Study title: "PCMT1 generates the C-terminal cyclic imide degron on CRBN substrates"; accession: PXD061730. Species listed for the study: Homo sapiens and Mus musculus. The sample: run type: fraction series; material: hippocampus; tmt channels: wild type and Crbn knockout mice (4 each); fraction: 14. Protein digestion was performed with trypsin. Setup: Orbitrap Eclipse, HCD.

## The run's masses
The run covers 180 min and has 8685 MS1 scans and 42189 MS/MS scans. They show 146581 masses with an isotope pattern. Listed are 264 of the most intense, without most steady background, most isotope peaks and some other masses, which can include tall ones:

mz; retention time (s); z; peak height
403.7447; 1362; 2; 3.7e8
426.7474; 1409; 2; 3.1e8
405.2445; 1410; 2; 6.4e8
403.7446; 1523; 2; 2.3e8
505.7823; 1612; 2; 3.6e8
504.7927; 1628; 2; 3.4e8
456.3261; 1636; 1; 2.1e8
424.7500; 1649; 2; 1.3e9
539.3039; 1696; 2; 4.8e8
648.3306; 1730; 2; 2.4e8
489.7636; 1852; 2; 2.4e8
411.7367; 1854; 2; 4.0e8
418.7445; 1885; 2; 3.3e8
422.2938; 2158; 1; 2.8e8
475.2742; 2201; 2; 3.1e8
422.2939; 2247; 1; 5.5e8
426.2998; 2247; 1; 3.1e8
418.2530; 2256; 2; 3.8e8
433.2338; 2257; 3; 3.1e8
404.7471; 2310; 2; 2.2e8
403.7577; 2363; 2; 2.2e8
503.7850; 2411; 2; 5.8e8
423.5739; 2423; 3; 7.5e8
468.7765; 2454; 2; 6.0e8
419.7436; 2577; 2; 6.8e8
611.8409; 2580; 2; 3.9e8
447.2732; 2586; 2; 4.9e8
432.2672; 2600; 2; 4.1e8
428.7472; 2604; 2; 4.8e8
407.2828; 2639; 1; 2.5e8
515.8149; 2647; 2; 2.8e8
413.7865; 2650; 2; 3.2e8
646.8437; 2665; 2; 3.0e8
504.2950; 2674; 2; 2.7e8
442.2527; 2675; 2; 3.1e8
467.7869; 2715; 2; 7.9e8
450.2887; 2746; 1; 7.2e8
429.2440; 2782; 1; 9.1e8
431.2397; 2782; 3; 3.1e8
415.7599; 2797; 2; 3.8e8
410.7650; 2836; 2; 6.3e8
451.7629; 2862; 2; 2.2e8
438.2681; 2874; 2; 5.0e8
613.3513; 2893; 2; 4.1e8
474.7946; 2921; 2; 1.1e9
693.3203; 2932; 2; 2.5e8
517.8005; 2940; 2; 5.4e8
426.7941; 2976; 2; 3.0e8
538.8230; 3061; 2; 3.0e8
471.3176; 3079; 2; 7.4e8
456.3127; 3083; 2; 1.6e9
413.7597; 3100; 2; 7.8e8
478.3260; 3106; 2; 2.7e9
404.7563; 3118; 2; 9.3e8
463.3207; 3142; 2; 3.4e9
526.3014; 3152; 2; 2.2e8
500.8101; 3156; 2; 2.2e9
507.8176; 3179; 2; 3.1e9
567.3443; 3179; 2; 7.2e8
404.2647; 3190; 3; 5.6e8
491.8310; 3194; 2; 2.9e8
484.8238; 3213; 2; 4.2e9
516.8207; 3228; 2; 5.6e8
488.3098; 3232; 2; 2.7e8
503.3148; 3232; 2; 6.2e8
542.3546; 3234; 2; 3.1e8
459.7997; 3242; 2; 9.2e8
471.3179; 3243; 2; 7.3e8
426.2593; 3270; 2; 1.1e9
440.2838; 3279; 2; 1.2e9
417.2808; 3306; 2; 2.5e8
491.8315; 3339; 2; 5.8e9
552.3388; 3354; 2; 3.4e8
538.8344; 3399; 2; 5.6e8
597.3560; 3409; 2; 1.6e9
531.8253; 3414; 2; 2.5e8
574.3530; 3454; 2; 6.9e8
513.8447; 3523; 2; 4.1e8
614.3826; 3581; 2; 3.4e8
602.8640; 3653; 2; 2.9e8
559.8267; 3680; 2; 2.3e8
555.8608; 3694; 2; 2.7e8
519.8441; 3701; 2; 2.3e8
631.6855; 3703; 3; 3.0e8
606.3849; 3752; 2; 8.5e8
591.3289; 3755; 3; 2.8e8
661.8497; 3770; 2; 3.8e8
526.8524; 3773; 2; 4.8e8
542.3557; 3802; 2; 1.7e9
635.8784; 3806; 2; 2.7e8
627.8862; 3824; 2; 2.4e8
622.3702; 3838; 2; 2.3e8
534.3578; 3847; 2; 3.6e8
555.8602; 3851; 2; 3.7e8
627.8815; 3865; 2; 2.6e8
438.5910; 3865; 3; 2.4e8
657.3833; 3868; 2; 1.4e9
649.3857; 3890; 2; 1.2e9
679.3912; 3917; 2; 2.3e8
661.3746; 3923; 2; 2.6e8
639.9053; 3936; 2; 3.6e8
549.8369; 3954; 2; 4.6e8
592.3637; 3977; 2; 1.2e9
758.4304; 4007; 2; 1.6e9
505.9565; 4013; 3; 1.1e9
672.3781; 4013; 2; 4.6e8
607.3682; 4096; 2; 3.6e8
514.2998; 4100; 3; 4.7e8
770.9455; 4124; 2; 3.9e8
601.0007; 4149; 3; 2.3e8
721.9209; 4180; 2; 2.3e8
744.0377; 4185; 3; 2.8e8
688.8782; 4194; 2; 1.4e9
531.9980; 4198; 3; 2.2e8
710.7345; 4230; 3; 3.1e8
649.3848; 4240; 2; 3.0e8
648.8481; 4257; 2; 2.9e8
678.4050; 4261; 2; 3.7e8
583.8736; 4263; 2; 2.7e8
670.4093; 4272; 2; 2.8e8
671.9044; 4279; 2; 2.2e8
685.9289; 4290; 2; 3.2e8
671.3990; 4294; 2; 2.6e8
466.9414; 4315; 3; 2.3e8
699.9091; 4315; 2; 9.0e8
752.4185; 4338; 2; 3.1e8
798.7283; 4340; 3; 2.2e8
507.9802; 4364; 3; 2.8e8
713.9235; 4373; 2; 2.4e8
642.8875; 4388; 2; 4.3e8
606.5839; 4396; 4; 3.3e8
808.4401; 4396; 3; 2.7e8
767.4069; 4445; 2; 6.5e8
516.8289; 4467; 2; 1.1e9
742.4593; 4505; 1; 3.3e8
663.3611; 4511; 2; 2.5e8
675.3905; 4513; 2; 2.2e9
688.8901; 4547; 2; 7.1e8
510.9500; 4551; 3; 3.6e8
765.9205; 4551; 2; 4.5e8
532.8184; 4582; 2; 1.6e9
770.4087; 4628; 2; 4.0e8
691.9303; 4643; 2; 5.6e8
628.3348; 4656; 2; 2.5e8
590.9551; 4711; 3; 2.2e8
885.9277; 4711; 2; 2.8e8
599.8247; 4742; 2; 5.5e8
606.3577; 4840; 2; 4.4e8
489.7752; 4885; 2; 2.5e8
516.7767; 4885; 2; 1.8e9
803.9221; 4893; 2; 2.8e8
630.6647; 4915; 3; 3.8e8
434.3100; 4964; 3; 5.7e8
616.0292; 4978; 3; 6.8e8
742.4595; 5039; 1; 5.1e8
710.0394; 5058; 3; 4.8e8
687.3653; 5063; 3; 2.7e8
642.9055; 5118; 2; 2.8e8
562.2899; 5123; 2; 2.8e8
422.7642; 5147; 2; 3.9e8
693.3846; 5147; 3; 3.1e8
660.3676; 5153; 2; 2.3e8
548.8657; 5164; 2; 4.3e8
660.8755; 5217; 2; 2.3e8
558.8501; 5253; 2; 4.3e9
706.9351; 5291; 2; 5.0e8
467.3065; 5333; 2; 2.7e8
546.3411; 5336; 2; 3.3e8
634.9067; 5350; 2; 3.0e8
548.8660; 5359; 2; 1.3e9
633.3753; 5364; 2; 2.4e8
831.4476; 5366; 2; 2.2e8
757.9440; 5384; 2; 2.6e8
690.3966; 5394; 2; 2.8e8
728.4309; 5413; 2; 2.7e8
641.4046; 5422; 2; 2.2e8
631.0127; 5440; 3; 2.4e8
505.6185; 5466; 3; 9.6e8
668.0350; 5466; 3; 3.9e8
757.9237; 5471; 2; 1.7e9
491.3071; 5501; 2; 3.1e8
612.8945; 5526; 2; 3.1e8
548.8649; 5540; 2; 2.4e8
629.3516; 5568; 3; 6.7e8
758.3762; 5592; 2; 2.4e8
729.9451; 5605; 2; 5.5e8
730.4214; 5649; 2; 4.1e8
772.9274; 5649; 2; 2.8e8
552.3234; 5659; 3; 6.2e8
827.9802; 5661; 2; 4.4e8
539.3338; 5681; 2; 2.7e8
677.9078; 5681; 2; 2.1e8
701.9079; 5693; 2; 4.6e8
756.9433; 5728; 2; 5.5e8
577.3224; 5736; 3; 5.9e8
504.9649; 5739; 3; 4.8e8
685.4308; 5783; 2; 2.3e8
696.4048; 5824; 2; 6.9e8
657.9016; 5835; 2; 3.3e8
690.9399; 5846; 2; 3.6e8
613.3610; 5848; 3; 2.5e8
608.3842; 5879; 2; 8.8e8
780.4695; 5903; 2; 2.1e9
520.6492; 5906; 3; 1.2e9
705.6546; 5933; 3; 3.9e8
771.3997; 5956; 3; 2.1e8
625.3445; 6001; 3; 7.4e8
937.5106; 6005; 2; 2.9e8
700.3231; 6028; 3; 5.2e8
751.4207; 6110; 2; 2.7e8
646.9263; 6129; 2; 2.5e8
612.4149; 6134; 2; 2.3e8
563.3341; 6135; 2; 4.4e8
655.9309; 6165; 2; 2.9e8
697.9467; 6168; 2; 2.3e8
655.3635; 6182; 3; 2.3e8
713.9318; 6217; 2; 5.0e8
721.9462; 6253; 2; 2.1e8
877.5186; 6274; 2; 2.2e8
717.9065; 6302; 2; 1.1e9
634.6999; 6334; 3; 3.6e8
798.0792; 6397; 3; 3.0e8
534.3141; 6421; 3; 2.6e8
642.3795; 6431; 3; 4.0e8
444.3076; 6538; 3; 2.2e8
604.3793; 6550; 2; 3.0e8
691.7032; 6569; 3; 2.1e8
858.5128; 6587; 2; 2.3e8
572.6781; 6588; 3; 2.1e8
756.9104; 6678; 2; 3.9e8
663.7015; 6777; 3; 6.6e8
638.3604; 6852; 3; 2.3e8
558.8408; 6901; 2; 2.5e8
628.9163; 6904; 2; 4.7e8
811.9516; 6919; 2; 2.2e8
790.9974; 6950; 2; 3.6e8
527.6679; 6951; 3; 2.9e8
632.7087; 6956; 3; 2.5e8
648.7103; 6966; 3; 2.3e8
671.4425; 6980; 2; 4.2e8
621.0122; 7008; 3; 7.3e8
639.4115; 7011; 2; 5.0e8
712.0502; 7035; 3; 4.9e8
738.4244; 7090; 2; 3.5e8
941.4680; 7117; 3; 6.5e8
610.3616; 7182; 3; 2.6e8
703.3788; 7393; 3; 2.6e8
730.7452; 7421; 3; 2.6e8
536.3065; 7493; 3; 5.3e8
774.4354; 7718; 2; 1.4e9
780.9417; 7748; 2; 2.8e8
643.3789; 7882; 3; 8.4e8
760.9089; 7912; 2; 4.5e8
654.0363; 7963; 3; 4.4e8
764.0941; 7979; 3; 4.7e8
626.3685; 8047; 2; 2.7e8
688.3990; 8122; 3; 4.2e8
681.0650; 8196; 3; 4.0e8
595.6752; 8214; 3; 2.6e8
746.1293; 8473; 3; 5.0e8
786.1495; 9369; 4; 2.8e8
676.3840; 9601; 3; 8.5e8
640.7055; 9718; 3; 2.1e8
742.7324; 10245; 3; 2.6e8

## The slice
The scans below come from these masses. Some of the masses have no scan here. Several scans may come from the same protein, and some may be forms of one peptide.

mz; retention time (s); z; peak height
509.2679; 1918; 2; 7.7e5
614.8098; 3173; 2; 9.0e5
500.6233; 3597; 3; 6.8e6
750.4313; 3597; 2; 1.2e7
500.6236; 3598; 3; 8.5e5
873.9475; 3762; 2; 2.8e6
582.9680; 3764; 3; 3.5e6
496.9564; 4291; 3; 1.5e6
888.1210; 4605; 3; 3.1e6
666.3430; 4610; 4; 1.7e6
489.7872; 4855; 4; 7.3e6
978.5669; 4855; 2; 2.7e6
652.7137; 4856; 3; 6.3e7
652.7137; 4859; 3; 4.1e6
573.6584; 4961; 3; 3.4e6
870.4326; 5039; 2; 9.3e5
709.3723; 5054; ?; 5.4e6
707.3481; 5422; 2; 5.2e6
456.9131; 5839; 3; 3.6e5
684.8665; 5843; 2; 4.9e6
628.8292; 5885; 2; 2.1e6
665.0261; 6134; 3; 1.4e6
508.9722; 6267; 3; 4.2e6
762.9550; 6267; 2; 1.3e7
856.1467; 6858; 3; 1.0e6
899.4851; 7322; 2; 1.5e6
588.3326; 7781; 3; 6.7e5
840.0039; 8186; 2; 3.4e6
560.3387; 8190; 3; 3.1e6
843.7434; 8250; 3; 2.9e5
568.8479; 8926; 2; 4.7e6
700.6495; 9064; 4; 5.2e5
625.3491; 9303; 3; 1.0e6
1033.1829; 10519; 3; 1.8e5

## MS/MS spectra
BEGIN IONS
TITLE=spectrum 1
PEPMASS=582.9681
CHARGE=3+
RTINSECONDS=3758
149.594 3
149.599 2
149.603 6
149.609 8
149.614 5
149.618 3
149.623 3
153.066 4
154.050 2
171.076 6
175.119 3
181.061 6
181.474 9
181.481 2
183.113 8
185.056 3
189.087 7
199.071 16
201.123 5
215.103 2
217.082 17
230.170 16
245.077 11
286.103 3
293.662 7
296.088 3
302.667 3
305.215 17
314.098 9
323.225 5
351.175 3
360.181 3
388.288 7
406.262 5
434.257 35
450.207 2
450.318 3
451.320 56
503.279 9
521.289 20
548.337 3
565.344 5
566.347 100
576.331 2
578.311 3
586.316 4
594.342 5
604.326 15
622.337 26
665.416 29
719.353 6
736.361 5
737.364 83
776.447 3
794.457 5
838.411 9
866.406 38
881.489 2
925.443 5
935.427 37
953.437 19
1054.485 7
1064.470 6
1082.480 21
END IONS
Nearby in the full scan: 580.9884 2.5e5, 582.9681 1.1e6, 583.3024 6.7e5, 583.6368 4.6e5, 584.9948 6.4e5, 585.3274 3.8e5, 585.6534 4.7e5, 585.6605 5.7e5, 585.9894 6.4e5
Match: (tmtpro)-ESTDESEVDK(tmtpro) (99%)
From: Leucine-rich repeat-containing protein 7 (Lrrc7, Q80TE7)
Ion assignments:
  171.08 int ST-H2O
  189.09 int ST
  199.07 int TD-H2O
  215.10 int VD
  217.08 int TD
  245.08 int DE
  305.22 cleaved tag
  406.26 a1
  434.26 b1
  451.32 y1
  503.28 b2-H2O
  521.29 b2
  548.34 y2-H2O
  566.35 y2
  594.34 a3
  604.33 b3-H2O
  622.34 b3
  665.42 y3
  719.35 b4-H2O
  737.36 b4
  776.45 y4-H2O
  794.46 y4
  838.41 a5
  866.41 b5
  881.49 y5
  925.44 a6
  935.43 b6-H2O
  953.44 b6
  1054.49 a7
  1064.47 b7-H2O
  1082.48 b7

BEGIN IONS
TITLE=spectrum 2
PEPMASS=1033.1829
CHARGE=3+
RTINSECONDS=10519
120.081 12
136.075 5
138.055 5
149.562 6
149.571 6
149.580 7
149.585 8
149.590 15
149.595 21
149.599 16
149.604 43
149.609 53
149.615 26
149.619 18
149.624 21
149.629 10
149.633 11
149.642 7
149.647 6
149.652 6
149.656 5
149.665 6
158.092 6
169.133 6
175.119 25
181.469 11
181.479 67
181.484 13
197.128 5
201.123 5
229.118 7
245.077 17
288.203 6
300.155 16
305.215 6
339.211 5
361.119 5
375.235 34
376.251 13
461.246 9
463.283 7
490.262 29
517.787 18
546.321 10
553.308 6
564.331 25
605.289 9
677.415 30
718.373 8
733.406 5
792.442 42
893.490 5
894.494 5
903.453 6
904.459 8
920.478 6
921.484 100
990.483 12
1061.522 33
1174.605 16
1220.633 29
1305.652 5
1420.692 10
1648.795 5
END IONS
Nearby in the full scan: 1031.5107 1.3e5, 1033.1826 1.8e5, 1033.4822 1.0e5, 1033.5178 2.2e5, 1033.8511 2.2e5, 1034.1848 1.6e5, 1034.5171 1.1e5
Match: (tmtpro)-ASTLDEIADMVLDNMIASGQLDDSIR (99%)
From: Sodium bicarbonate cotransporter 3 (Slc4a7, Q8BTY2)
Ion assignments:
  158.09 y1-NH3
  175.12 y1
  201.12 int SI
  229.12 int LD
  245.08 int DE
  288.20 y2
  300.16 int IAD
  305.22 cleaved tag
  361.12 int DNM
  375.24 y3
  376.25 b1
  463.28 b2
  490.26 y4
  546.32 b3-H2O
  564.33 b3
  605.29 y5
  677.42 b4
  718.37 y6
  792.44 b5
  893.49 a6
  894.49 a6 iso1
  903.45 y8
  921.48 b6
  990.48 y9
  1061.52 y10
  1174.61 y11
  1220.63 b9
  1305.65 y12

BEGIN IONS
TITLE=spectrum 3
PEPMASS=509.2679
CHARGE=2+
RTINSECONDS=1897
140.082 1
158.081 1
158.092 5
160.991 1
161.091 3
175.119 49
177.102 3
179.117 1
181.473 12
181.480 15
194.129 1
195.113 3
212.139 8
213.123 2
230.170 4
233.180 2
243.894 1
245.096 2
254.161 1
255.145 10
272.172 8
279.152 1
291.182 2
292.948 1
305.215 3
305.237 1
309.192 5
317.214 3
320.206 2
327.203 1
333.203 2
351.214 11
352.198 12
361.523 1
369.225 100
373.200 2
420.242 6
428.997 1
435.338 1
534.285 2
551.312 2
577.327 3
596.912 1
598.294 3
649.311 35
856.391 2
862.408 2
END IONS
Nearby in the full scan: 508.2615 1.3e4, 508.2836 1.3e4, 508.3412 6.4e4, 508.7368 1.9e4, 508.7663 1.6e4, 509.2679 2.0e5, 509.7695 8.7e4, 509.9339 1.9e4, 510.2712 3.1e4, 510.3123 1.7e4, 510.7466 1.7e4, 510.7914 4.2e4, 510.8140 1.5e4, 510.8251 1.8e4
Match: (tmtpro)-DGGDPPR (90%)
From: Protocadherin gamma-A7 (PCDHGA7, Q9Y5G6, Homo sapiens) (or a close relative)
Ion assignments:
  158.09 y1-NH3
  175.12 y1
  195.11 int PP
  254.16 y2-H2O
  255.15 y2-NH3
  272.17 y2
  305.22 cleaved tag
  351.21 y3-H2O
  352.20 y3-NH3
  369.23 y3
  420.24 b1
  534.29 b3
  598.29 y6
  649.31 b4

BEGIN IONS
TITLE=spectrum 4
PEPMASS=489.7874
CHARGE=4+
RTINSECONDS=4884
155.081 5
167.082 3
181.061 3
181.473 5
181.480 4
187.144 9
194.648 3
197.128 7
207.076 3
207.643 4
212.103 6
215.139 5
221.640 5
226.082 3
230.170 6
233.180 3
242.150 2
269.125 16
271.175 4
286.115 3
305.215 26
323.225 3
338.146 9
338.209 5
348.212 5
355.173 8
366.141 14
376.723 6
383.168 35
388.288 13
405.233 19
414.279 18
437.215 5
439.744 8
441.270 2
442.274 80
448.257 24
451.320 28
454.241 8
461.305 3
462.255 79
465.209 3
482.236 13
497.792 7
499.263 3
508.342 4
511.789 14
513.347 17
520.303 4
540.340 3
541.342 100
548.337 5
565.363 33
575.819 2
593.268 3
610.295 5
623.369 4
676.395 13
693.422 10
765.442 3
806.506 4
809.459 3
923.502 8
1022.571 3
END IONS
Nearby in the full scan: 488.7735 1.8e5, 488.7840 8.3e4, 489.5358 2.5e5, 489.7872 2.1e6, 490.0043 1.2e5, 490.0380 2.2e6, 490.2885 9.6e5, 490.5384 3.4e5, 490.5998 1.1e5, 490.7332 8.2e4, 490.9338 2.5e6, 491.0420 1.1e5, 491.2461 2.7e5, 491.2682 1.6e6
Match: (tmtpro)-HVPGGGNVQIQNK(tmtpro) (99%)
From: Microtubule-associated protein 4 (Map4, P27546)
Ion assignments:
  155.08 int PG
  197.13 int VP
  212.10 int PGG
  221.64 b1++
  242.15 int QI
  269.13 int PGGG
  271.18 b2++
  286.12 int GGGN
  305.22 cleaved tag
  348.21 b4++
  376.72 b5++
  383.17 int PGGGN
  405.23 b6++
  414.28 a1
  442.27 b1
  451.32 y1
  462.26 b7++
  482.24 int PGGGNV
  511.79 b8++
  513.35 a2
  541.34 b2
  548.34 y2-NH3
  565.36 y2
  575.82 b9++
  676.40 y3-NH3
  693.42 y3
  806.51 y4
  809.46 b6
  923.50 b7
  1022.57 b8

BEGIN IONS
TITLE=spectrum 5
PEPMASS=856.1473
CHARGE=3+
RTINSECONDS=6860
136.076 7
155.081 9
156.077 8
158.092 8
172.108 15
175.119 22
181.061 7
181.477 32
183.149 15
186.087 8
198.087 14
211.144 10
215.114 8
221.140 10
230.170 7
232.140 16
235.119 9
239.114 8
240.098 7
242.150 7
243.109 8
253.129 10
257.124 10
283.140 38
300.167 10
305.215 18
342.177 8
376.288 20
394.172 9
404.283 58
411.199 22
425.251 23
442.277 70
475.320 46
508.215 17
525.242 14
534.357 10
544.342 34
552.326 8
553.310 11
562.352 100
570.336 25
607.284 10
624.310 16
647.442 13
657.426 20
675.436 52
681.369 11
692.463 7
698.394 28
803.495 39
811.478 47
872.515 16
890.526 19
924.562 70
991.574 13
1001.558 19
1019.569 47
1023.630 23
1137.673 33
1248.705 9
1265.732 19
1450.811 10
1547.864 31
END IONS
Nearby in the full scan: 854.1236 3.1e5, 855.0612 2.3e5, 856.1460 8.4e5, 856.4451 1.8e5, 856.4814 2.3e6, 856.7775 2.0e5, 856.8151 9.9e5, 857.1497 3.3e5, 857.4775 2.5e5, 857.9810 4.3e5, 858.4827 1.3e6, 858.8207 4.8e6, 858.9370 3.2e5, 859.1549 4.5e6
Match: (tmtpro)-VASIQSEPGQQNVLLQQPLGR (99%)
From: Protein unc-80 homolog (Unc80, Q8BLN6)
Ion assignments:
  155.08 int PG
  158.09 y1-NH3
  175.12 y1
  183.15 int PL-CO
  186.09 int GQ
  211.14 int PL
  215.11 y2-NH3
  232.14 y2
  242.15 int IQ
  243.11 int QN
  257.12 int QQ
  283.14 int PGQ
  305.22 cleaved tag
  342.18 int QNV
  376.29 a1
  404.28 b1
  411.20 int PGQQ
  425.25 y4-NH3
  442.28 y4
  475.32 b2
  525.24 int PGQQN
  534.36 a3
  544.34 b3-H2O
  553.31 y5-NH3
  562.35 b3
  570.34 y5
  624.31 int PGQQNV
  647.44 a4
  657.43 b4-H2O
  675.44 b4
  681.37 y6-NH3
  698.39 y6
  803.50 b5
  811.48 y7
  872.52 b6-H2O
  890.53 b6
  924.56 y8
  991.57 a7
  1001.56 b7-H2O
  1019.57 b7
  1023.63 y9
  1137.67 y10
  1248.71 y11-NH3
  1265.73 y11
  1450.81 y13
  1547.86 y14

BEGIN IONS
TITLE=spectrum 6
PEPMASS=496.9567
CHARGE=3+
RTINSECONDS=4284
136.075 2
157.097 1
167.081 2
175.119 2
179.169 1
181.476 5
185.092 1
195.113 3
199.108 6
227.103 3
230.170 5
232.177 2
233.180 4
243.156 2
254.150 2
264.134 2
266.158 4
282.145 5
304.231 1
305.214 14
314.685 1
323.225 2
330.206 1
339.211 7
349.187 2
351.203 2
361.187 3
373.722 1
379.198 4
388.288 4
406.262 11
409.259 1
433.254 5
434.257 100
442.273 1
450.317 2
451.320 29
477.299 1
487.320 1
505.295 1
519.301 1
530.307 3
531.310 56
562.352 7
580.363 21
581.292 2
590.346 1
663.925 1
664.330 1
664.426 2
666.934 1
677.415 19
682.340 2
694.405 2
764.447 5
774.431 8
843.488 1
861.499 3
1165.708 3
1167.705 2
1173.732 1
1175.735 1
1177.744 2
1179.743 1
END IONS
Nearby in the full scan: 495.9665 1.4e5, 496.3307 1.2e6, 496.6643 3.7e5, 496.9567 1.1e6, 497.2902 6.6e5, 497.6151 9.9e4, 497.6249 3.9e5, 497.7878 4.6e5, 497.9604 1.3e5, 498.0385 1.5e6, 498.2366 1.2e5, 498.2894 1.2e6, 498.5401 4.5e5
Match: (tmtpro)-EPPPSPEK(tmtpro) (99%)
From: Microtubule-associated protein 4 (Map4, P27546) (or a close relative)
Ion assignments:
  157.10 int PS-CO
  167.08 int PS-H2O
  185.09 int PS
  195.11 int PP
  199.11 int PE-CO
  227.10 int PE
  264.13 int PPS-H2O
  282.15 int PPS
  305.21 cleaved tag
  330.21 y3-H2O++
  339.21 y3++
  373.72 y4-H2O++
  379.20 int PPPS
  406.26 a1
  434.26 b1
  451.32 y1
  519.30 y7-H2O++
  531.31 b2
  562.35 y2-H2O
  580.36 y2
  677.42 y3
  764.45 y4
  843.49 y5-H2O
  861.50 y5

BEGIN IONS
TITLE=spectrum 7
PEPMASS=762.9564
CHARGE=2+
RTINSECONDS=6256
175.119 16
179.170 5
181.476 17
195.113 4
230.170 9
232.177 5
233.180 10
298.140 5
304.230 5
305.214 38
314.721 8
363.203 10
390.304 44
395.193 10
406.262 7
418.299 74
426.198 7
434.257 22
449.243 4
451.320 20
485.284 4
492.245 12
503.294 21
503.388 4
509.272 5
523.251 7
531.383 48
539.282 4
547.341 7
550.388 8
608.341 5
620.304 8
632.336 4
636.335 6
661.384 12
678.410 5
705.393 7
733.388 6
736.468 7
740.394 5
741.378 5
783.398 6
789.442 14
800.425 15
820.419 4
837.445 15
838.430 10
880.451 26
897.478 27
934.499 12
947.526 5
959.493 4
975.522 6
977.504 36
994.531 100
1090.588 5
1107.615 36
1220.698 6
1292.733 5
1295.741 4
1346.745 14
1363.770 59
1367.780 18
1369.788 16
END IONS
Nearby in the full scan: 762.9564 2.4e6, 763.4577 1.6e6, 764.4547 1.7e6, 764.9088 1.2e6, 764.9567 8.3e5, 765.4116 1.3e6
Match: (tmtpro)-ILPPPAEQLSR (99%)
From: MAb 110 heavy chain (HC, A0A0F7QZE4)
Ion assignments:
  175.12 y1
  195.11 int PP
  298.14 int PAE
  305.21 cleaved tag
  363.20 int PPPA
  390.30 a1
  395.19 int PPAE
  418.30 b1
  426.20 int PAEQ
  449.24 y8++
  485.28 y4-H2O
  492.25 int PPPAE
  503.29 y4
  503.39 a2
  523.25 int PPAEQ
  531.38 b2
  539.28 int PAEQL
  620.30 int PPPAEQ
  632.34 y5
  636.34 int PPAEQL
  783.40 y7-NH3
  800.43 y7
  880.45 y8-NH3
  897.48 y8
  977.50 y9-NH3
  994.53 y9
  1090.59 y10-NH3
  1107.62 y10

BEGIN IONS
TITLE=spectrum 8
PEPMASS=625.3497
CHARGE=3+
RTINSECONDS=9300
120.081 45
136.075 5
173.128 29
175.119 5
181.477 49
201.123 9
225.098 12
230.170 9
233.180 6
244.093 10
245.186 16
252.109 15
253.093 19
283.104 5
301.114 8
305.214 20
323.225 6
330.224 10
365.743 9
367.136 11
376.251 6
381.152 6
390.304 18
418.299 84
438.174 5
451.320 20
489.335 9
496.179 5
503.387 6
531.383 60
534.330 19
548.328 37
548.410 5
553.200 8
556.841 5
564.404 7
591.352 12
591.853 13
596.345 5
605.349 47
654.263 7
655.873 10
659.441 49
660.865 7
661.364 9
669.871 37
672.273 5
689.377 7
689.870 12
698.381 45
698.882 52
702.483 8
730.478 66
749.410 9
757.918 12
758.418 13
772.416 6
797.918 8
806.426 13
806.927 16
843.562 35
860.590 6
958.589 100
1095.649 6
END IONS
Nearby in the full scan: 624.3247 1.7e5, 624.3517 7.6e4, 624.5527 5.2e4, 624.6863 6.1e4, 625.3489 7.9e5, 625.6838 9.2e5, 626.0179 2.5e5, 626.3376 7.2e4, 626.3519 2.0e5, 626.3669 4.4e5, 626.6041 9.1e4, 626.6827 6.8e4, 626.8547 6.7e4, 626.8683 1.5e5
Match: (tmtpro)-LIQAIDHNEGFSLI (99%)
From: Probable E3 ubiquitin-protein ligase HERC4 (Herc4, Q6PAV2)
Ion assignments:
  120.08 immonium F
  173.13 int SL-CO
  201.12 int SL
  225.10 int DH-CO
  244.09 int NE
  245.19 y2
  252.11 int HN
  253.09 int DH
  283.10 int NEG-H2O
  301.11 int NEG
  305.21 cleaved tag
  367.14 int DHN
  381.15 int HNE
  390.30 a1
  418.30 b1
  438.17 int HNEG
  496.18 int DHNE
  503.39 a2
  531.38 b2
  548.33 b7++
  596.35 b8-H2O++
  605.35 b8++
  659.44 b3
  660.87 b9-H2O++
  661.36 b9-NH3++
  669.87 b9++
  689.38 b10-H2O++
  689.87 b10-NH3++
  698.38 b10++
  698.88 b10++ iso1
  702.48 a4
  730.48 b4
  806.43 b12-H2O++
  806.93 b12-H2O++ iso1
  843.56 b5
  958.59 b6
  1095.65 b7

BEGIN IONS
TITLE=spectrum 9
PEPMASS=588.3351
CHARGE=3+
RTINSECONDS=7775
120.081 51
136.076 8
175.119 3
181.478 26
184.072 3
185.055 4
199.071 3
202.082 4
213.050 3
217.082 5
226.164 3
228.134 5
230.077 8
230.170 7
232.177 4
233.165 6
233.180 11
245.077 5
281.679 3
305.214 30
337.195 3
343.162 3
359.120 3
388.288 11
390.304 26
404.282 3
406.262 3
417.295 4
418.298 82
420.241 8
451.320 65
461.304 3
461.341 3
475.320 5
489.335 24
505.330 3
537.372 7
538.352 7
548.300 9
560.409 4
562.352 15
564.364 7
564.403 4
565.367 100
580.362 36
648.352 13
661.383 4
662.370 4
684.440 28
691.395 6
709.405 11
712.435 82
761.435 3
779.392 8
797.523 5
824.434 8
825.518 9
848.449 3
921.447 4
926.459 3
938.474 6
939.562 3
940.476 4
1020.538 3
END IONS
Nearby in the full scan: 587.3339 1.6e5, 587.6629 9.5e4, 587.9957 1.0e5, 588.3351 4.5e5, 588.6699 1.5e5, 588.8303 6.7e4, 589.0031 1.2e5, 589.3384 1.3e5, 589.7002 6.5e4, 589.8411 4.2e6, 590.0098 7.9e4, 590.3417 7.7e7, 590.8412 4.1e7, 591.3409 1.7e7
Match: (tmtpro)-IFFINDEEK(tmtpro) (99%)
From: Pleckstrin homology domain containing, family A member 6 (Plekha6, A0A1D5RME6)
Ion assignments:
  120.08 immonium F
  202.08 int ND-CO
  217.08 int DE-CO
  226.16 y1++
  228.13 int IN
  230.08 int ND
  245.08 int DE
  281.68 y2-H2O++
  305.21 cleaved tag
  343.16 int IND
  359.12 int NDE
  390.30 a1
  418.30 b1
  451.32 y1
  537.37 a2
  562.35 y2-H2O
  565.37 b2
  580.36 y2
  684.44 a3
  691.40 y3-H2O
  709.41 y3
  712.44 b3
  797.52 a4
  824.43 y4
  825.52 b4
  921.45 y5-NH3
  938.47 y5
  939.56 b5

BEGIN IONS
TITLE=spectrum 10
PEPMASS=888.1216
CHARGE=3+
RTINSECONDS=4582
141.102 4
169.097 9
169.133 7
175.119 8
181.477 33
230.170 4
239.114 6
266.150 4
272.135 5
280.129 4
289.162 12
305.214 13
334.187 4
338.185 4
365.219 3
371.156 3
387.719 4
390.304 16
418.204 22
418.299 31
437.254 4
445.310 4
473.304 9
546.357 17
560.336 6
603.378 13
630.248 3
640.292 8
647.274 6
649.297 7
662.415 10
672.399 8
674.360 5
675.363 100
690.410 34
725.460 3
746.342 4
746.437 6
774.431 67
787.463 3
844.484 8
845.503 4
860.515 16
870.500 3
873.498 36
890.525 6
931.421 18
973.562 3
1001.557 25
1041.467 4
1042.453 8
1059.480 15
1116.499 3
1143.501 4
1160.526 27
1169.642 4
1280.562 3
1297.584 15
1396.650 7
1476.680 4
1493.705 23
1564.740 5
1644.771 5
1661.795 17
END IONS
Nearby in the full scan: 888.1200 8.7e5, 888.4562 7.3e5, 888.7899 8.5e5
Match: (tmtpro)-PASDVVQPAPVHTQGQVNDENR (99%)
From: Protein LSM14 homolog B (Lsm14b, Q8CGC4)
Ion assignments:
  141.10 int PA-CO
  169.10 int PA
  175.12 y1
  239.11 int HT
  266.15 int PAP
  272.14 y2-NH3
  289.16 y2
  305.21 cleaved tag
  334.19 int PVH
  365.22 int PAPV
  418.20 y3
  445.31 a2
  473.30 b2
  560.34 b3
  630.25 y5-NH3
  640.29 y11-H2O++
  647.27 y5
  649.30 y11++
  675.36 b4
  746.34 y6
  746.44 a5
  774.43 b5
  845.50 a6
  873.50 b6
  931.42 y8
  973.56 a7
  1001.56 b7
  1041.47 y9-H2O
  1042.45 y9-NH3
  1059.48 y9
  1143.50 y10-NH3
  1160.53 y10
  1169.64 b9
  1280.56 y11-NH3
  1297.58 y11
  1396.65 y12
  1476.68 y13-NH3
  1493.71 y13
  1564.74 y14
  1644.77 y15-NH3
  1661.80 y15

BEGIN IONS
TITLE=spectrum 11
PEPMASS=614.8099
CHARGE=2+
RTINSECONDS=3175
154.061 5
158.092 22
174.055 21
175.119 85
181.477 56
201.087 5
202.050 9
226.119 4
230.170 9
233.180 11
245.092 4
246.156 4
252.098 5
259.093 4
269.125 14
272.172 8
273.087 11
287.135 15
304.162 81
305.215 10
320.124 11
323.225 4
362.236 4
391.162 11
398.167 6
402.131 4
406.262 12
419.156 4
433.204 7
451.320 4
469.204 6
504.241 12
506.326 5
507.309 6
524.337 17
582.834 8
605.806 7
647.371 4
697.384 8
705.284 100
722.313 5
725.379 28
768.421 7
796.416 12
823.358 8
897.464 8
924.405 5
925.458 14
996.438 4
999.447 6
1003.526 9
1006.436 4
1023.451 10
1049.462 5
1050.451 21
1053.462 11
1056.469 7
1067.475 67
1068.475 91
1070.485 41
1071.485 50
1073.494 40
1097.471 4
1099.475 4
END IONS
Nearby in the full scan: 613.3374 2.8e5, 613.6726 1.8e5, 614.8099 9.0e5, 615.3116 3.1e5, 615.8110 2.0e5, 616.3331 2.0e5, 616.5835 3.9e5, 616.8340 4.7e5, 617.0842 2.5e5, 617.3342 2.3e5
Match: (tmtpro)-TTW(diox)AEER (90%)
From: Protein LSM14 homolog B (Lsm14b, Q8CGC4)
Ion assignments:
  158.09 y1-NH3
  175.12 y1
  287.14 y2-NH3
  304.16 y2
  305.22 cleaved tag
  391.16 int TW(diox)A
  406.26 b1
  419.16 int W(diox)AE
  433.20 y3
  504.24 y4
  507.31 b2
  605.81 p-H2O++
  697.38 a3
  705.28 y5-NH3
  722.31 y5
  725.38 b3
  768.42 a4
  796.42 b4
  823.36 y6
  897.46 a5
  925.46 b5

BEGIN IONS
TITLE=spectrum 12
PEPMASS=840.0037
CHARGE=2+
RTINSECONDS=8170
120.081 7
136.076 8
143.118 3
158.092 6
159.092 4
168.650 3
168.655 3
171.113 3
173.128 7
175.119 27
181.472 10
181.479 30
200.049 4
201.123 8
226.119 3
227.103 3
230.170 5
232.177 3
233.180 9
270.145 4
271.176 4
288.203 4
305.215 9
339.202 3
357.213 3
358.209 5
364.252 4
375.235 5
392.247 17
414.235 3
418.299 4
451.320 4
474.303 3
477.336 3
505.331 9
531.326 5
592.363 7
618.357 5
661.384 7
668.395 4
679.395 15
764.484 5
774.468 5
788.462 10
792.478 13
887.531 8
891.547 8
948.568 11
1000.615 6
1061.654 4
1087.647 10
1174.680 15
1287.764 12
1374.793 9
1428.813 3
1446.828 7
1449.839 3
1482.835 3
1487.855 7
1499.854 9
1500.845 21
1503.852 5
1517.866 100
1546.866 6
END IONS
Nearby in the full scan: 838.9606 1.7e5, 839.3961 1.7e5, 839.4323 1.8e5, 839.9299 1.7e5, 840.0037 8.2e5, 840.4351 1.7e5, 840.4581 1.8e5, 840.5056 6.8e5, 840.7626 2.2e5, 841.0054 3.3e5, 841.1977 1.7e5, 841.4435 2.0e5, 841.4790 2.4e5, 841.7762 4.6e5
Match: (tmtpro)-SLSSIVGLSGVSLR (99%)
From: Voltage-gated potassium channel KCNC3 (Kcnc3, Q63959)
Ion assignments:
  143.12 int GL-CO
  158.09 y1-NH3
  171.11 int GL
  173.13 int LS-CO
  175.12 y1
  201.12 int LS
  271.18 y2-NH3
  288.20 y2
  305.22 cleaved tag
  357.21 int SIVG
  358.21 y3-NH3
  364.25 a1
  375.24 y3
  392.25 b1
  474.30 y4
  477.34 a2
  505.33 b2
  531.33 y5
  592.36 b3
  618.36 y6
  661.38 b4-H2O
  679.40 b4
  764.48 a5
  774.47 b5-H2O
  788.46 y8
  792.48 b5
  887.53 y9
  891.55 b6
  948.57 b7
  1000.62 y10
  1061.65 b8
  1087.65 y11
  1174.68 y12
  1287.76 y13

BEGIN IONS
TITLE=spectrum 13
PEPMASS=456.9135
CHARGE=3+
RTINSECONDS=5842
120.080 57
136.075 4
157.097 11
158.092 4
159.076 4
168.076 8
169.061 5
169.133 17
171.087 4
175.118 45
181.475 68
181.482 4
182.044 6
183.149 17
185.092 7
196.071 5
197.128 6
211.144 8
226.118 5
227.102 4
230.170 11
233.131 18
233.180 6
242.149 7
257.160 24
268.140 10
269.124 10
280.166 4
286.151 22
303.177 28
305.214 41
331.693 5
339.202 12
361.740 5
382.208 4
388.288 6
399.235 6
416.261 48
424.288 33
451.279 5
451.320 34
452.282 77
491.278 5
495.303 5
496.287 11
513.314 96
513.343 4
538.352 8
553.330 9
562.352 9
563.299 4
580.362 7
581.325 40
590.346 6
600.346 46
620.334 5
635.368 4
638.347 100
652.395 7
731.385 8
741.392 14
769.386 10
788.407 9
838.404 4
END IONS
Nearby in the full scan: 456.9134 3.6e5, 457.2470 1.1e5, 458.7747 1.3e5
Match: (tmtpro)-FEGMSPLQR (99%)
From: BolA-like protein 1 (Bola1, Q9D8S9)
Ion assignments:
  120.08 immonium F
  157.10 int SP-CO
  158.09 y1-NH3
  175.12 y1
  183.15 int PL-CO
  185.09 int SP
  211.14 int PL
  242.15 int LQ
  257.16 y4++
  286.15 y2-NH3
  303.18 y2
  305.21 cleaved tag
  339.20 int PLQ
  399.24 y3-NH3
  416.26 y3
  424.29 a1
  452.28 b1
  495.30 y4-H2O
  496.29 y4-NH3
  513.31 y4
  553.33 a2
  581.33 b2
  600.35 y5
  620.33 b3-H2O
  638.35 b3
  731.39 y6
  741.39 a4
  769.39 b4
  788.41 y7
  838.40 b5-H2O

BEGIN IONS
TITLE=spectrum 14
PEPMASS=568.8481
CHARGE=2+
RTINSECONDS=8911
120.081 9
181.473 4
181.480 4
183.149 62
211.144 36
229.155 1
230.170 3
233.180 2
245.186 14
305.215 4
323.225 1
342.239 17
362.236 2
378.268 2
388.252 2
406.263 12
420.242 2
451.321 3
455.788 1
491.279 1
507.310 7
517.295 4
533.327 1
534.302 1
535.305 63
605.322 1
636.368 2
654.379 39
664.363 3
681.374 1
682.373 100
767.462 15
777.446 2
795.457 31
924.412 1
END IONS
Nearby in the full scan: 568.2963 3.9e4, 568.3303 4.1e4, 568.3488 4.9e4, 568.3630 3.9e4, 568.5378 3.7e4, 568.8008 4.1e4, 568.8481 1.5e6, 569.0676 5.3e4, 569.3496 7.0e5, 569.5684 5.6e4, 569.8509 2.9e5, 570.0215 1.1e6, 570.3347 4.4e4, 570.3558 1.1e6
Match: (tmtpro)-TEFIPLL (50%) / (tmtpro)-TEFLPLL (50%)
The sequence fits with Ile and with Leu.
From: Microtubule-associated protein 4 (Map4, P27546) (or a close relative)
Ion assignments for the first candidate:
  120.08 immonium F
  183.15 int IP-CO
  211.14 int IP
  245.19 y2
  305.22 cleaved tag
  342.24 y3
  378.27 a1
  406.26 b1
  507.31 a2
  517.30 b2-H2O
  535.31 b2
  654.38 a3
  664.36 b3-H2O
  682.37 b3
  767.46 a4
  777.45 b4-H2O
  795.46 b4

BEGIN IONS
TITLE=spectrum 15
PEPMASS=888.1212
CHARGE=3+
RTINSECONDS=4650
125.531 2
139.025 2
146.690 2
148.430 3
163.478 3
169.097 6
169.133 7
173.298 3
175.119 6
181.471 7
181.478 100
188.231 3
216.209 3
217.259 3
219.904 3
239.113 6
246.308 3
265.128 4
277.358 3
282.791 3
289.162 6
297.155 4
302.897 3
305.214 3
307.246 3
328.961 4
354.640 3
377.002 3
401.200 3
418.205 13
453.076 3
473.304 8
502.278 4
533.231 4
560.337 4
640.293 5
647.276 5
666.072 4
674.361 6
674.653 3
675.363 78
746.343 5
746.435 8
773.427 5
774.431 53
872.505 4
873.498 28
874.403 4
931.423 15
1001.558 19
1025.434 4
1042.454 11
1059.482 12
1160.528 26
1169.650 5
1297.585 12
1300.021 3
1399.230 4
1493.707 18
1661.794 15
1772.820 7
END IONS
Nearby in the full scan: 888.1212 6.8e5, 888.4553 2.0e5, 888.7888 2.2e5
Same precursor as scan 10. The peaks in common include that scan's y5, y6, y8, y9, y10, y11, y13 and y15.
Match: (tmtpro)-PASDVVQPAPVHTQGQVNDENR (99%)
From: Protein LSM14 homolog B (Lsm14b, Q8CGC4)
Ion assignments:
  169.10 int PA
  175.12 y1
  239.11 int HT
  289.16 y2
  297.16 int QPA
  305.21 cleaved tag
  401.20 int SDVV
  418.21 y3
  473.30 b2
  502.28 int PAPVH
  533.23 y4
  560.34 b3
  640.29 y11-H2O++
  647.28 y5
  675.36 b4
  746.34 y6
  746.44 a5
  774.43 b5
  873.50 b6
  874.40 y7
  931.42 y8
  1001.56 b7
  1042.45 y9-NH3
  1059.48 y9
  1160.53 y10
  1169.65 b9
  1297.59 y11
  1493.71 y13
  1661.79 y15
  1772.82 y16-NH3

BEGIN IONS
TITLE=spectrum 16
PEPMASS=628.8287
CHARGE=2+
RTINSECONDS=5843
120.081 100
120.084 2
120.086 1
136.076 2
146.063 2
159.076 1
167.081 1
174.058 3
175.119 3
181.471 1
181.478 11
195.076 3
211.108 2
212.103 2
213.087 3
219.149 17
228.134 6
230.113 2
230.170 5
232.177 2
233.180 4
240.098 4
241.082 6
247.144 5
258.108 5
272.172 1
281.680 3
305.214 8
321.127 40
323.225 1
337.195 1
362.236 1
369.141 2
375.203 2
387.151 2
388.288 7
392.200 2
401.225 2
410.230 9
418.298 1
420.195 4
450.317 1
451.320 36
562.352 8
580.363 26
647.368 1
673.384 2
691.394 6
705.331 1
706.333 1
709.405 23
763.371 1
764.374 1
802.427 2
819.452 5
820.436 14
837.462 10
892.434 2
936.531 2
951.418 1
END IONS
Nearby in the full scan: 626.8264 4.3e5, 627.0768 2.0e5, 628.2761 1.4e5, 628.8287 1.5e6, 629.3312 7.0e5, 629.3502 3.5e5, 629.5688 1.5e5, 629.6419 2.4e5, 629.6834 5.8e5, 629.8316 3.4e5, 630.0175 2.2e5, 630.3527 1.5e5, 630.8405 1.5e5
Match: (ac)-MFVQEEK(tmtpro) (99%)
From: Ubiquitin-associated domain-containing protein 1 (Ubac1, Q8VDI7)
Ion assignments:
  120.08 immonium F
  146.06 a1
  174.06 b1
  219.15 int FV-CO
  228.13 int VQ
  230.11 int QE-CO
  240.10 int QE-H2O
  247.14 int FV
  258.11 int QE
  305.21 cleaved tag
  321.13 b2
  369.14 int QEE-H2O
  375.20 int FVQ
  387.15 int QEE
  392.20 a3
  410.23 y4-H2O++
  420.20 b3
  451.32 y1
  562.35 y2-H2O
  580.36 y2
  691.39 y3-H2O
  709.41 y3
  819.45 y4-H2O
  820.44 y4-NH3
  837.46 y4
  936.53 y5

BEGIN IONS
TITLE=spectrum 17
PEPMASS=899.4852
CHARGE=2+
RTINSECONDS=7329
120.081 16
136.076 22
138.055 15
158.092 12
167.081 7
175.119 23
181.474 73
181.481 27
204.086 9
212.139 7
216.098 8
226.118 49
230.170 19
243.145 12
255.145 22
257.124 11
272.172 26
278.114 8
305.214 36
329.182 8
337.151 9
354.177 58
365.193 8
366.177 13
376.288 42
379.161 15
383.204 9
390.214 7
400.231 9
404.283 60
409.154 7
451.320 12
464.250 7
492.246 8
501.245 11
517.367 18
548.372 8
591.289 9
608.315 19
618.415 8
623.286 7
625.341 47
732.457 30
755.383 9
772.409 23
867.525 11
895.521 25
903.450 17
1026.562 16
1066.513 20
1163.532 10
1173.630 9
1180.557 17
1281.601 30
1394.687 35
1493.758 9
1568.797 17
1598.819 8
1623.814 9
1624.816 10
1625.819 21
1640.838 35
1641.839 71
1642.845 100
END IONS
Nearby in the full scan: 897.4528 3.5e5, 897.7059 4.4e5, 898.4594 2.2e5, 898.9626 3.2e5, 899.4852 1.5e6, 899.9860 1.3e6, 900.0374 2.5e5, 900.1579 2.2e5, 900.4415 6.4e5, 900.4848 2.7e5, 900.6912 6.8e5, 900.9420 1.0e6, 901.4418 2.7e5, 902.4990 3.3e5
Match: (tmtpro)-VLTNYMFPQQPR (99%)
From: Leucine-rich repeat-containing protein 7 (Lrrc7, Q80TE7) (or a close relative)
Ion assignments:
  120.08 immonium F
  136.08 immonium Y
  158.09 y1-NH3
  175.12 y1
  216.10 int TN
  226.12 int PQ
  255.15 y2-NH3
  257.12 int QQ
  272.17 y2
  278.11 int NY
  305.21 cleaved tag
  329.18 int LTN
  354.18 int PQQ
  376.29 a1
  379.16 int TNY
  383.20 y3-NH3
  400.23 y3
  404.28 b1
  409.15 int NYM
  492.25 int LTNY
  501.25 int FPQQ
  517.37 b2
  608.32 y5-NH3
  618.42 b3
  625.34 y5
  732.46 b4
  755.38 y6-NH3
  772.41 y6
  867.53 a5
  895.52 b5
  903.45 y7
  1026.56 b6
  1066.51 y8
  1163.53 y9-NH3
  1173.63 b7
  1180.56 y9
  1281.60 y10
  1394.69 y11

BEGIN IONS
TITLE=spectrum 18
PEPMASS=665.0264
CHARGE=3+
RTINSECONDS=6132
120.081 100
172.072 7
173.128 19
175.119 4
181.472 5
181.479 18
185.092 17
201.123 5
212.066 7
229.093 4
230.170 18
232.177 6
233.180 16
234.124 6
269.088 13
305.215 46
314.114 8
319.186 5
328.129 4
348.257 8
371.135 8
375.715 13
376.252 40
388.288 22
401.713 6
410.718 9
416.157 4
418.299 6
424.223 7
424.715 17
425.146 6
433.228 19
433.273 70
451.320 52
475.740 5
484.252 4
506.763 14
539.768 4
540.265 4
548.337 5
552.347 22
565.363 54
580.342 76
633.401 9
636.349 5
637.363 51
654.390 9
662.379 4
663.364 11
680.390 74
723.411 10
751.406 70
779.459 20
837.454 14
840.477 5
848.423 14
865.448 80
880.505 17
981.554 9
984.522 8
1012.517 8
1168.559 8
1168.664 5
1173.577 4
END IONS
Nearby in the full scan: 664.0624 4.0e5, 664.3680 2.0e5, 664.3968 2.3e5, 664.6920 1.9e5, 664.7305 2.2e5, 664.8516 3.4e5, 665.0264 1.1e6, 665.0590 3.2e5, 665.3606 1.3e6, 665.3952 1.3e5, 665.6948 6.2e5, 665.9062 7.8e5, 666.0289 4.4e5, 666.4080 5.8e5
Match: (tmtpro)-AGFGNNFTTVDNK(tmtpro) (99%)
From: Protein unc-80 homolog (Unc80, Q8BLN6)
Ion assignments:
  120.08 immonium F
  172.07 int GN
  173.13 int TV-CO
  201.12 int TV
  229.09 int NN
  305.22 cleaved tag
  348.26 a1
  376.25 b1
  433.27 b2
  451.32 y1
  548.34 y2-NH3
  552.35 a3
  565.36 y2
  580.34 b3
  637.36 b4
  662.38 y3-H2O
  663.36 y3-NH3
  680.39 y3
  723.41 a5
  751.41 b5
  779.46 y4
  837.45 a6
  848.42 b6-NH3
  865.45 b6
  880.51 y5
  981.55 y6
  984.52 a7
  1012.52 b7

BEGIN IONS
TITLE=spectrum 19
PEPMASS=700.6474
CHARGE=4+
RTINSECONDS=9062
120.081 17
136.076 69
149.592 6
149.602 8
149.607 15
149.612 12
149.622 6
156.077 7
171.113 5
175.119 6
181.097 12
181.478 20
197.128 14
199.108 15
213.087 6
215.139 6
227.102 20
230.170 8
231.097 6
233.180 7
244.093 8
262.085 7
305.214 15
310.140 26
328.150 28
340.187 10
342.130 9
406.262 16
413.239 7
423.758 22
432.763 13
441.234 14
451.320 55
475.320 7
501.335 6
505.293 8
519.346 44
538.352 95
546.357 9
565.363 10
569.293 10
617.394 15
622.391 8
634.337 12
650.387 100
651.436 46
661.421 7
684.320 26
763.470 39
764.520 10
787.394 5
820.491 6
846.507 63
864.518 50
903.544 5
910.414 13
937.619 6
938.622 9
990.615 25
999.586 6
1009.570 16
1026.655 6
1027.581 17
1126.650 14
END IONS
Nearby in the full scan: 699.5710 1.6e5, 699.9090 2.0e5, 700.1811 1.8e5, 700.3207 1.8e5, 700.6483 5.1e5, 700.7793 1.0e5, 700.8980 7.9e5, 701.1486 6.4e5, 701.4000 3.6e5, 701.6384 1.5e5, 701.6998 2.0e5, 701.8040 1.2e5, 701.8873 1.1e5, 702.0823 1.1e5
Match: (tmtpro)-TLMITYVPTEIQDPEIISK(tmtpro) (99%)
From: Osmosensitive cation channel TMEM63C (Tmem63c, Q8CBX0)
Ion assignments:
  136.08 immonium Y
  171.11 int PT-CO
  181.10 int PT-H2O
  197.13 int VP
  199.11 int PT
  213.09 int DP
  215.14 int IT
  227.10 int PE
  231.10 int TE
  244.09 int QD
  305.21 cleaved tag
  310.14 int PTE-H2O
  328.15 int PTE
  340.19 int PEI
  342.13 int DPE
  406.26 b1
  441.23 int PTEI
  451.32 y1
  501.34 b2-H2O
  519.35 b2
  538.35 y2
  569.29 int PTEIQ
  622.39 a3
  650.39 b3
  651.44 y3
  684.32 int PTEIQD
  763.47 b4
  764.52 y4
  846.51 b5-H2O
  864.52 b5
  990.62 y6
  999.59 a6
  1009.57 b6-H2O
  1027.58 b6
  1126.65 b7

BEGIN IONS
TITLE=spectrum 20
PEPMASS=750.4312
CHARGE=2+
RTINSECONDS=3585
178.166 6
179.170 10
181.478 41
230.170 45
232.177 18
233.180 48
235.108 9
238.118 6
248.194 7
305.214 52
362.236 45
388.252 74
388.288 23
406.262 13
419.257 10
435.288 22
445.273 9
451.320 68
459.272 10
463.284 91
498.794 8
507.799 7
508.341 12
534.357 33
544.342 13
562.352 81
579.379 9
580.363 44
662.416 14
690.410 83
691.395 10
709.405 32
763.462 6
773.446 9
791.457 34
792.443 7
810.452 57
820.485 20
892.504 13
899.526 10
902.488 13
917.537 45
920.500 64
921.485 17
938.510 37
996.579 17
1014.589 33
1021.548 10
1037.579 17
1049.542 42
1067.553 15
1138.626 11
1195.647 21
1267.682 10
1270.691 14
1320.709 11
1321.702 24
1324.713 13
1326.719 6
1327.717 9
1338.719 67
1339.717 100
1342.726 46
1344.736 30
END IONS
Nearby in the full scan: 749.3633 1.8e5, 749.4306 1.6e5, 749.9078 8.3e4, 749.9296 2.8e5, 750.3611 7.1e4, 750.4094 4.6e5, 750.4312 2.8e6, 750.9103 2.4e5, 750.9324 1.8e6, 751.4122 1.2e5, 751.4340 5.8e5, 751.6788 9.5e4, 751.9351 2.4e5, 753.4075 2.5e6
Match: (tmtpro)-GTVQTEEK(tmtpro) (99%)
From: Microtubule-associated protein 4 (Map4, P27546)
Ion assignments:
  305.21 cleaved tag
  362.24 b1
  435.29 a2
  445.27 b2-H2O
  451.32 y1
  463.28 b2
  534.36 a3
  544.34 b3-H2O
  562.35 b3
  580.36 y2
  662.42 a4
  690.41 b4
  691.40 y3-H2O
  709.41 y3
  763.46 a5
  773.45 b5-H2O
  791.46 b5
  792.44 y4-H2O
  810.45 y4
  892.50 a6
  902.49 b6-H2O
  920.50 b6
  921.49 y5-NH3
  938.51 y5
  1021.55 a7
  1037.58 y6
  1049.54 b7
  1138.63 y7

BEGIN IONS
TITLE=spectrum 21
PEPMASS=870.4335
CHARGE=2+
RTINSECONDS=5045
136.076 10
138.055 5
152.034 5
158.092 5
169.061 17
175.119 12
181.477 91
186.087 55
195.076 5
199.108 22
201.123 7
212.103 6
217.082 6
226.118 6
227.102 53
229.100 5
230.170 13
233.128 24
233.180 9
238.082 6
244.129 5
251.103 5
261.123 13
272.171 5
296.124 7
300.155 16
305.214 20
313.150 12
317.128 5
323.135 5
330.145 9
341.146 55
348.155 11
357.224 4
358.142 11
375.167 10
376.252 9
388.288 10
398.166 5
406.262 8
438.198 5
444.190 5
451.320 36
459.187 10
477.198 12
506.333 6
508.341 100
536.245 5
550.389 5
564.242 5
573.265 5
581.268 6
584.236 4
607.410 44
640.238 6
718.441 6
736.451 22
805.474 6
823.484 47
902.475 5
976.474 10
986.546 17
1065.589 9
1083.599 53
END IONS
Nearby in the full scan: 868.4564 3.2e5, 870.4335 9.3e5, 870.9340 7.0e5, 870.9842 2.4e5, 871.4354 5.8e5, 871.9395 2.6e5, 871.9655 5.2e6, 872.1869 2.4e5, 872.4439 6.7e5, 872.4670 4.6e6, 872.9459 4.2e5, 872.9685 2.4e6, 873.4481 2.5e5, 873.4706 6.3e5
Match: no confident match

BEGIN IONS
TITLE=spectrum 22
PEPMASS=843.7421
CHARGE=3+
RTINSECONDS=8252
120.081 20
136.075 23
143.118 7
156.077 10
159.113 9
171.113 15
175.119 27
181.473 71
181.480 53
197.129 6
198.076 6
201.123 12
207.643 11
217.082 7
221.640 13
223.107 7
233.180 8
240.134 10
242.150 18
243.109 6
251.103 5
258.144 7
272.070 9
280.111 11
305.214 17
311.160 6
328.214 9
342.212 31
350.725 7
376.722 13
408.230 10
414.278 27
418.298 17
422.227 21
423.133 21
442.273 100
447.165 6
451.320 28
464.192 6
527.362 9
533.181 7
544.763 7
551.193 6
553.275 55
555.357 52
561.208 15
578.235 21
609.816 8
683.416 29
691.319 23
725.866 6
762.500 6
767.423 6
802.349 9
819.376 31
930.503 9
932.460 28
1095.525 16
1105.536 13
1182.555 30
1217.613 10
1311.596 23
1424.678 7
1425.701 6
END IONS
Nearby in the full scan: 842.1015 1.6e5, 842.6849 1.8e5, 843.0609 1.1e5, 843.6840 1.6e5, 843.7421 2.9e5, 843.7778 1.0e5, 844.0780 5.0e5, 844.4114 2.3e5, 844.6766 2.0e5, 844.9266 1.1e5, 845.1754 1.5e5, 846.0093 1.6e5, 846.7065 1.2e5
Match: (tmtpro)-HIQC(cam)FDLESYLQLNC(cam)ER (99%)
From: Zinc finger MIZ domain-containing protein 2 (Zmiz2, Q8CIE2)
Ion assignments:
  120.08 immonium F
  136.08 immonium Y
  175.12 y1
  217.08 int ES
  221.64 b1++
  223.11 int SY-CO
  242.15 int IQ
  251.10 int SY
  305.21 cleaved tag
  342.21 b3++
  414.28 a1
  422.23 b4++
  423.13 int C(cam)FD
  442.27 b1
  447.17 y3-NH3
  464.19 y3
  527.36 a2
  544.76 b6-NH3++
  551.19 int QC(cam)FD
  553.28 b6++
  555.36 b2
  561.21 y4-NH3
  578.24 y4
  609.82 b7++
  683.42 b3
  691.32 y5
  802.35 y6-NH3
  819.38 y6
  932.46 y7
  1095.53 y8
  1105.54 b6
  1182.56 y9
  1311.60 y10
  1424.68 y11

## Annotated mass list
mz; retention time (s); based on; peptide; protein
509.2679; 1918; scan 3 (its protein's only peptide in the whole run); (tmtpro)-DGGDPPR; PCDHGA7 (or a close relative) (rests on one peptide)
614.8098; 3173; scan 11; (tmtpro)-TTW(diox)AEER; Lsm14b
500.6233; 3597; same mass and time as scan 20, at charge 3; (tmtpro)-GTVQTEEK(tmtpro); Map4
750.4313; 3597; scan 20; (tmtpro)-GTVQTEEK(tmtpro); Map4
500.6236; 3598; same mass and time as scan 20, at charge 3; (tmtpro)-GTVQTEEK(tmtpro); Map4
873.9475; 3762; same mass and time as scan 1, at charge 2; (tmtpro)-ESTDESEVDK(tmtpro); Lrrc7
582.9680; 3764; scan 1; (tmtpro)-ESTDESEVDK(tmtpro); Lrrc7
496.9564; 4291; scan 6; (tmtpro)-EPPPSPEK(tmtpro); Map4 (or a close relative)
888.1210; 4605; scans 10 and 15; (tmtpro)-PASDVVQPAPVHTQGQVNDENR; Lsm14b
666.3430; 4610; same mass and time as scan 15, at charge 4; (tmtpro)-PASDVVQPAPVHTQGQVNDENR; Lsm14b
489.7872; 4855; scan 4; (tmtpro)-HVPGGGNVQIQNK(tmtpro); Map4
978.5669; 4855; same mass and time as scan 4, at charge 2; (tmtpro)-HVPGGGNVQIQNK(tmtpro); Map4
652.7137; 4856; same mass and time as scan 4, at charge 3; (tmtpro)-HVPGGGNVQIQNK(tmtpro); Map4
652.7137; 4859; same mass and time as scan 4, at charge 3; (tmtpro)-HVPGGGNVQIQNK(tmtpro); Map4
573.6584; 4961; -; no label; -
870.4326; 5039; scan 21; no label; -
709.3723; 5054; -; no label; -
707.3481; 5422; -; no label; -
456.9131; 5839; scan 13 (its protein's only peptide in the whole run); (tmtpro)-FEGMSPLQR; Bola1 (rests on one peptide)
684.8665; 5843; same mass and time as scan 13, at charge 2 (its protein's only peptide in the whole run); (tmtpro)-FEGMSPLQR; Bola1 (rests on one peptide)
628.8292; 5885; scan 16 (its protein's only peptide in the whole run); (ac)-MFVQEEK(tmtpro); Ubac1 (rests on one peptide)
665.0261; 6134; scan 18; (tmtpro)-AGFGNNFTTVDNK(tmtpro); Unc80
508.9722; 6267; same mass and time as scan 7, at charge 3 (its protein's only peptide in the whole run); (tmtpro)-ILPPPAEQLSR; MAb 110 heavy chain (A0A0F7QZE4) (rests on one peptide)
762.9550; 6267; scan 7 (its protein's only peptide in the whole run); (tmtpro)-ILPPPAEQLSR; MAb 110 heavy chain (A0A0F7QZE4) (rests on one peptide)
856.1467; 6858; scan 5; (tmtpro)-VASIQSEPGQQNVLLQQPLGR; Unc80
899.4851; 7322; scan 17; (tmtpro)-VLTNYMFPQQPR; Lrrc7 (or a close relative)
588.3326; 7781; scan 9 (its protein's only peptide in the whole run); (tmtpro)-IFFINDEEK(tmtpro); Plekha6 (rests on one peptide)
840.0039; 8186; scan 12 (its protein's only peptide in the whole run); (tmtpro)-SLSSIVGLSGVSLR; Kcnc3 (rests on one peptide)
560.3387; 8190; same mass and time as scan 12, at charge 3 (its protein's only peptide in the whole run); (tmtpro)-SLSSIVGLSGVSLR; Kcnc3 (rests on one peptide)
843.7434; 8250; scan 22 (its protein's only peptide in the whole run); (tmtpro)-HIQC(cam)FDLESYLQLNC(cam)ER; Zmiz2 (rests on one peptide)
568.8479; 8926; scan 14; (tmtpro)-TEFIPLL (I or L uncertain); Map4 (or a close relative)
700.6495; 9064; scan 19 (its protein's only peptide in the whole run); (tmtpro)-TLMITYVPTEIQDPEIISK(tmtpro); Tmem63c (rests on one peptide)
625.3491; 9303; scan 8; (tmtpro)-LIQAIDHNEGFSLI; Herc4
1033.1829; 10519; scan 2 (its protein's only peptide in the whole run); (tmtpro)-ASTLDEIADMVLDNMIASGQLDDSIR; Slc4a7 (rests on one peptide)

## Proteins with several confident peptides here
- Scans 1 and 17: 2 peptides of Leucine-rich repeat-containing protein 7 (Lrrc7, Q80TE7). These scans cover residues 421-432 and 665-674 of its 1490 residues. 1 of the peptides could also come from a close relative.
- Scans 4, 6, 14 and 20: 4 peptides of Microtubule-associated protein 4 (Map4, P27546). These scans cover residues 45-51, 567-574, 663-670 and 989-1001 of its 1125 residues. 2 of the peptides could also come from a close relative.
- Scans 5 and 18: 2 peptides of Protein unc-80 homolog (Unc80, Q8BLN6). These scans cover residues 881-893 and 3108-3128 of its 3326 residues.
- Scans 10, 11 and 15: 2 peptides of Protein LSM14 homolog B (Lsm14b, Q8CGC4). These scans cover residues 196-217 and 333-339 of its 385 residues.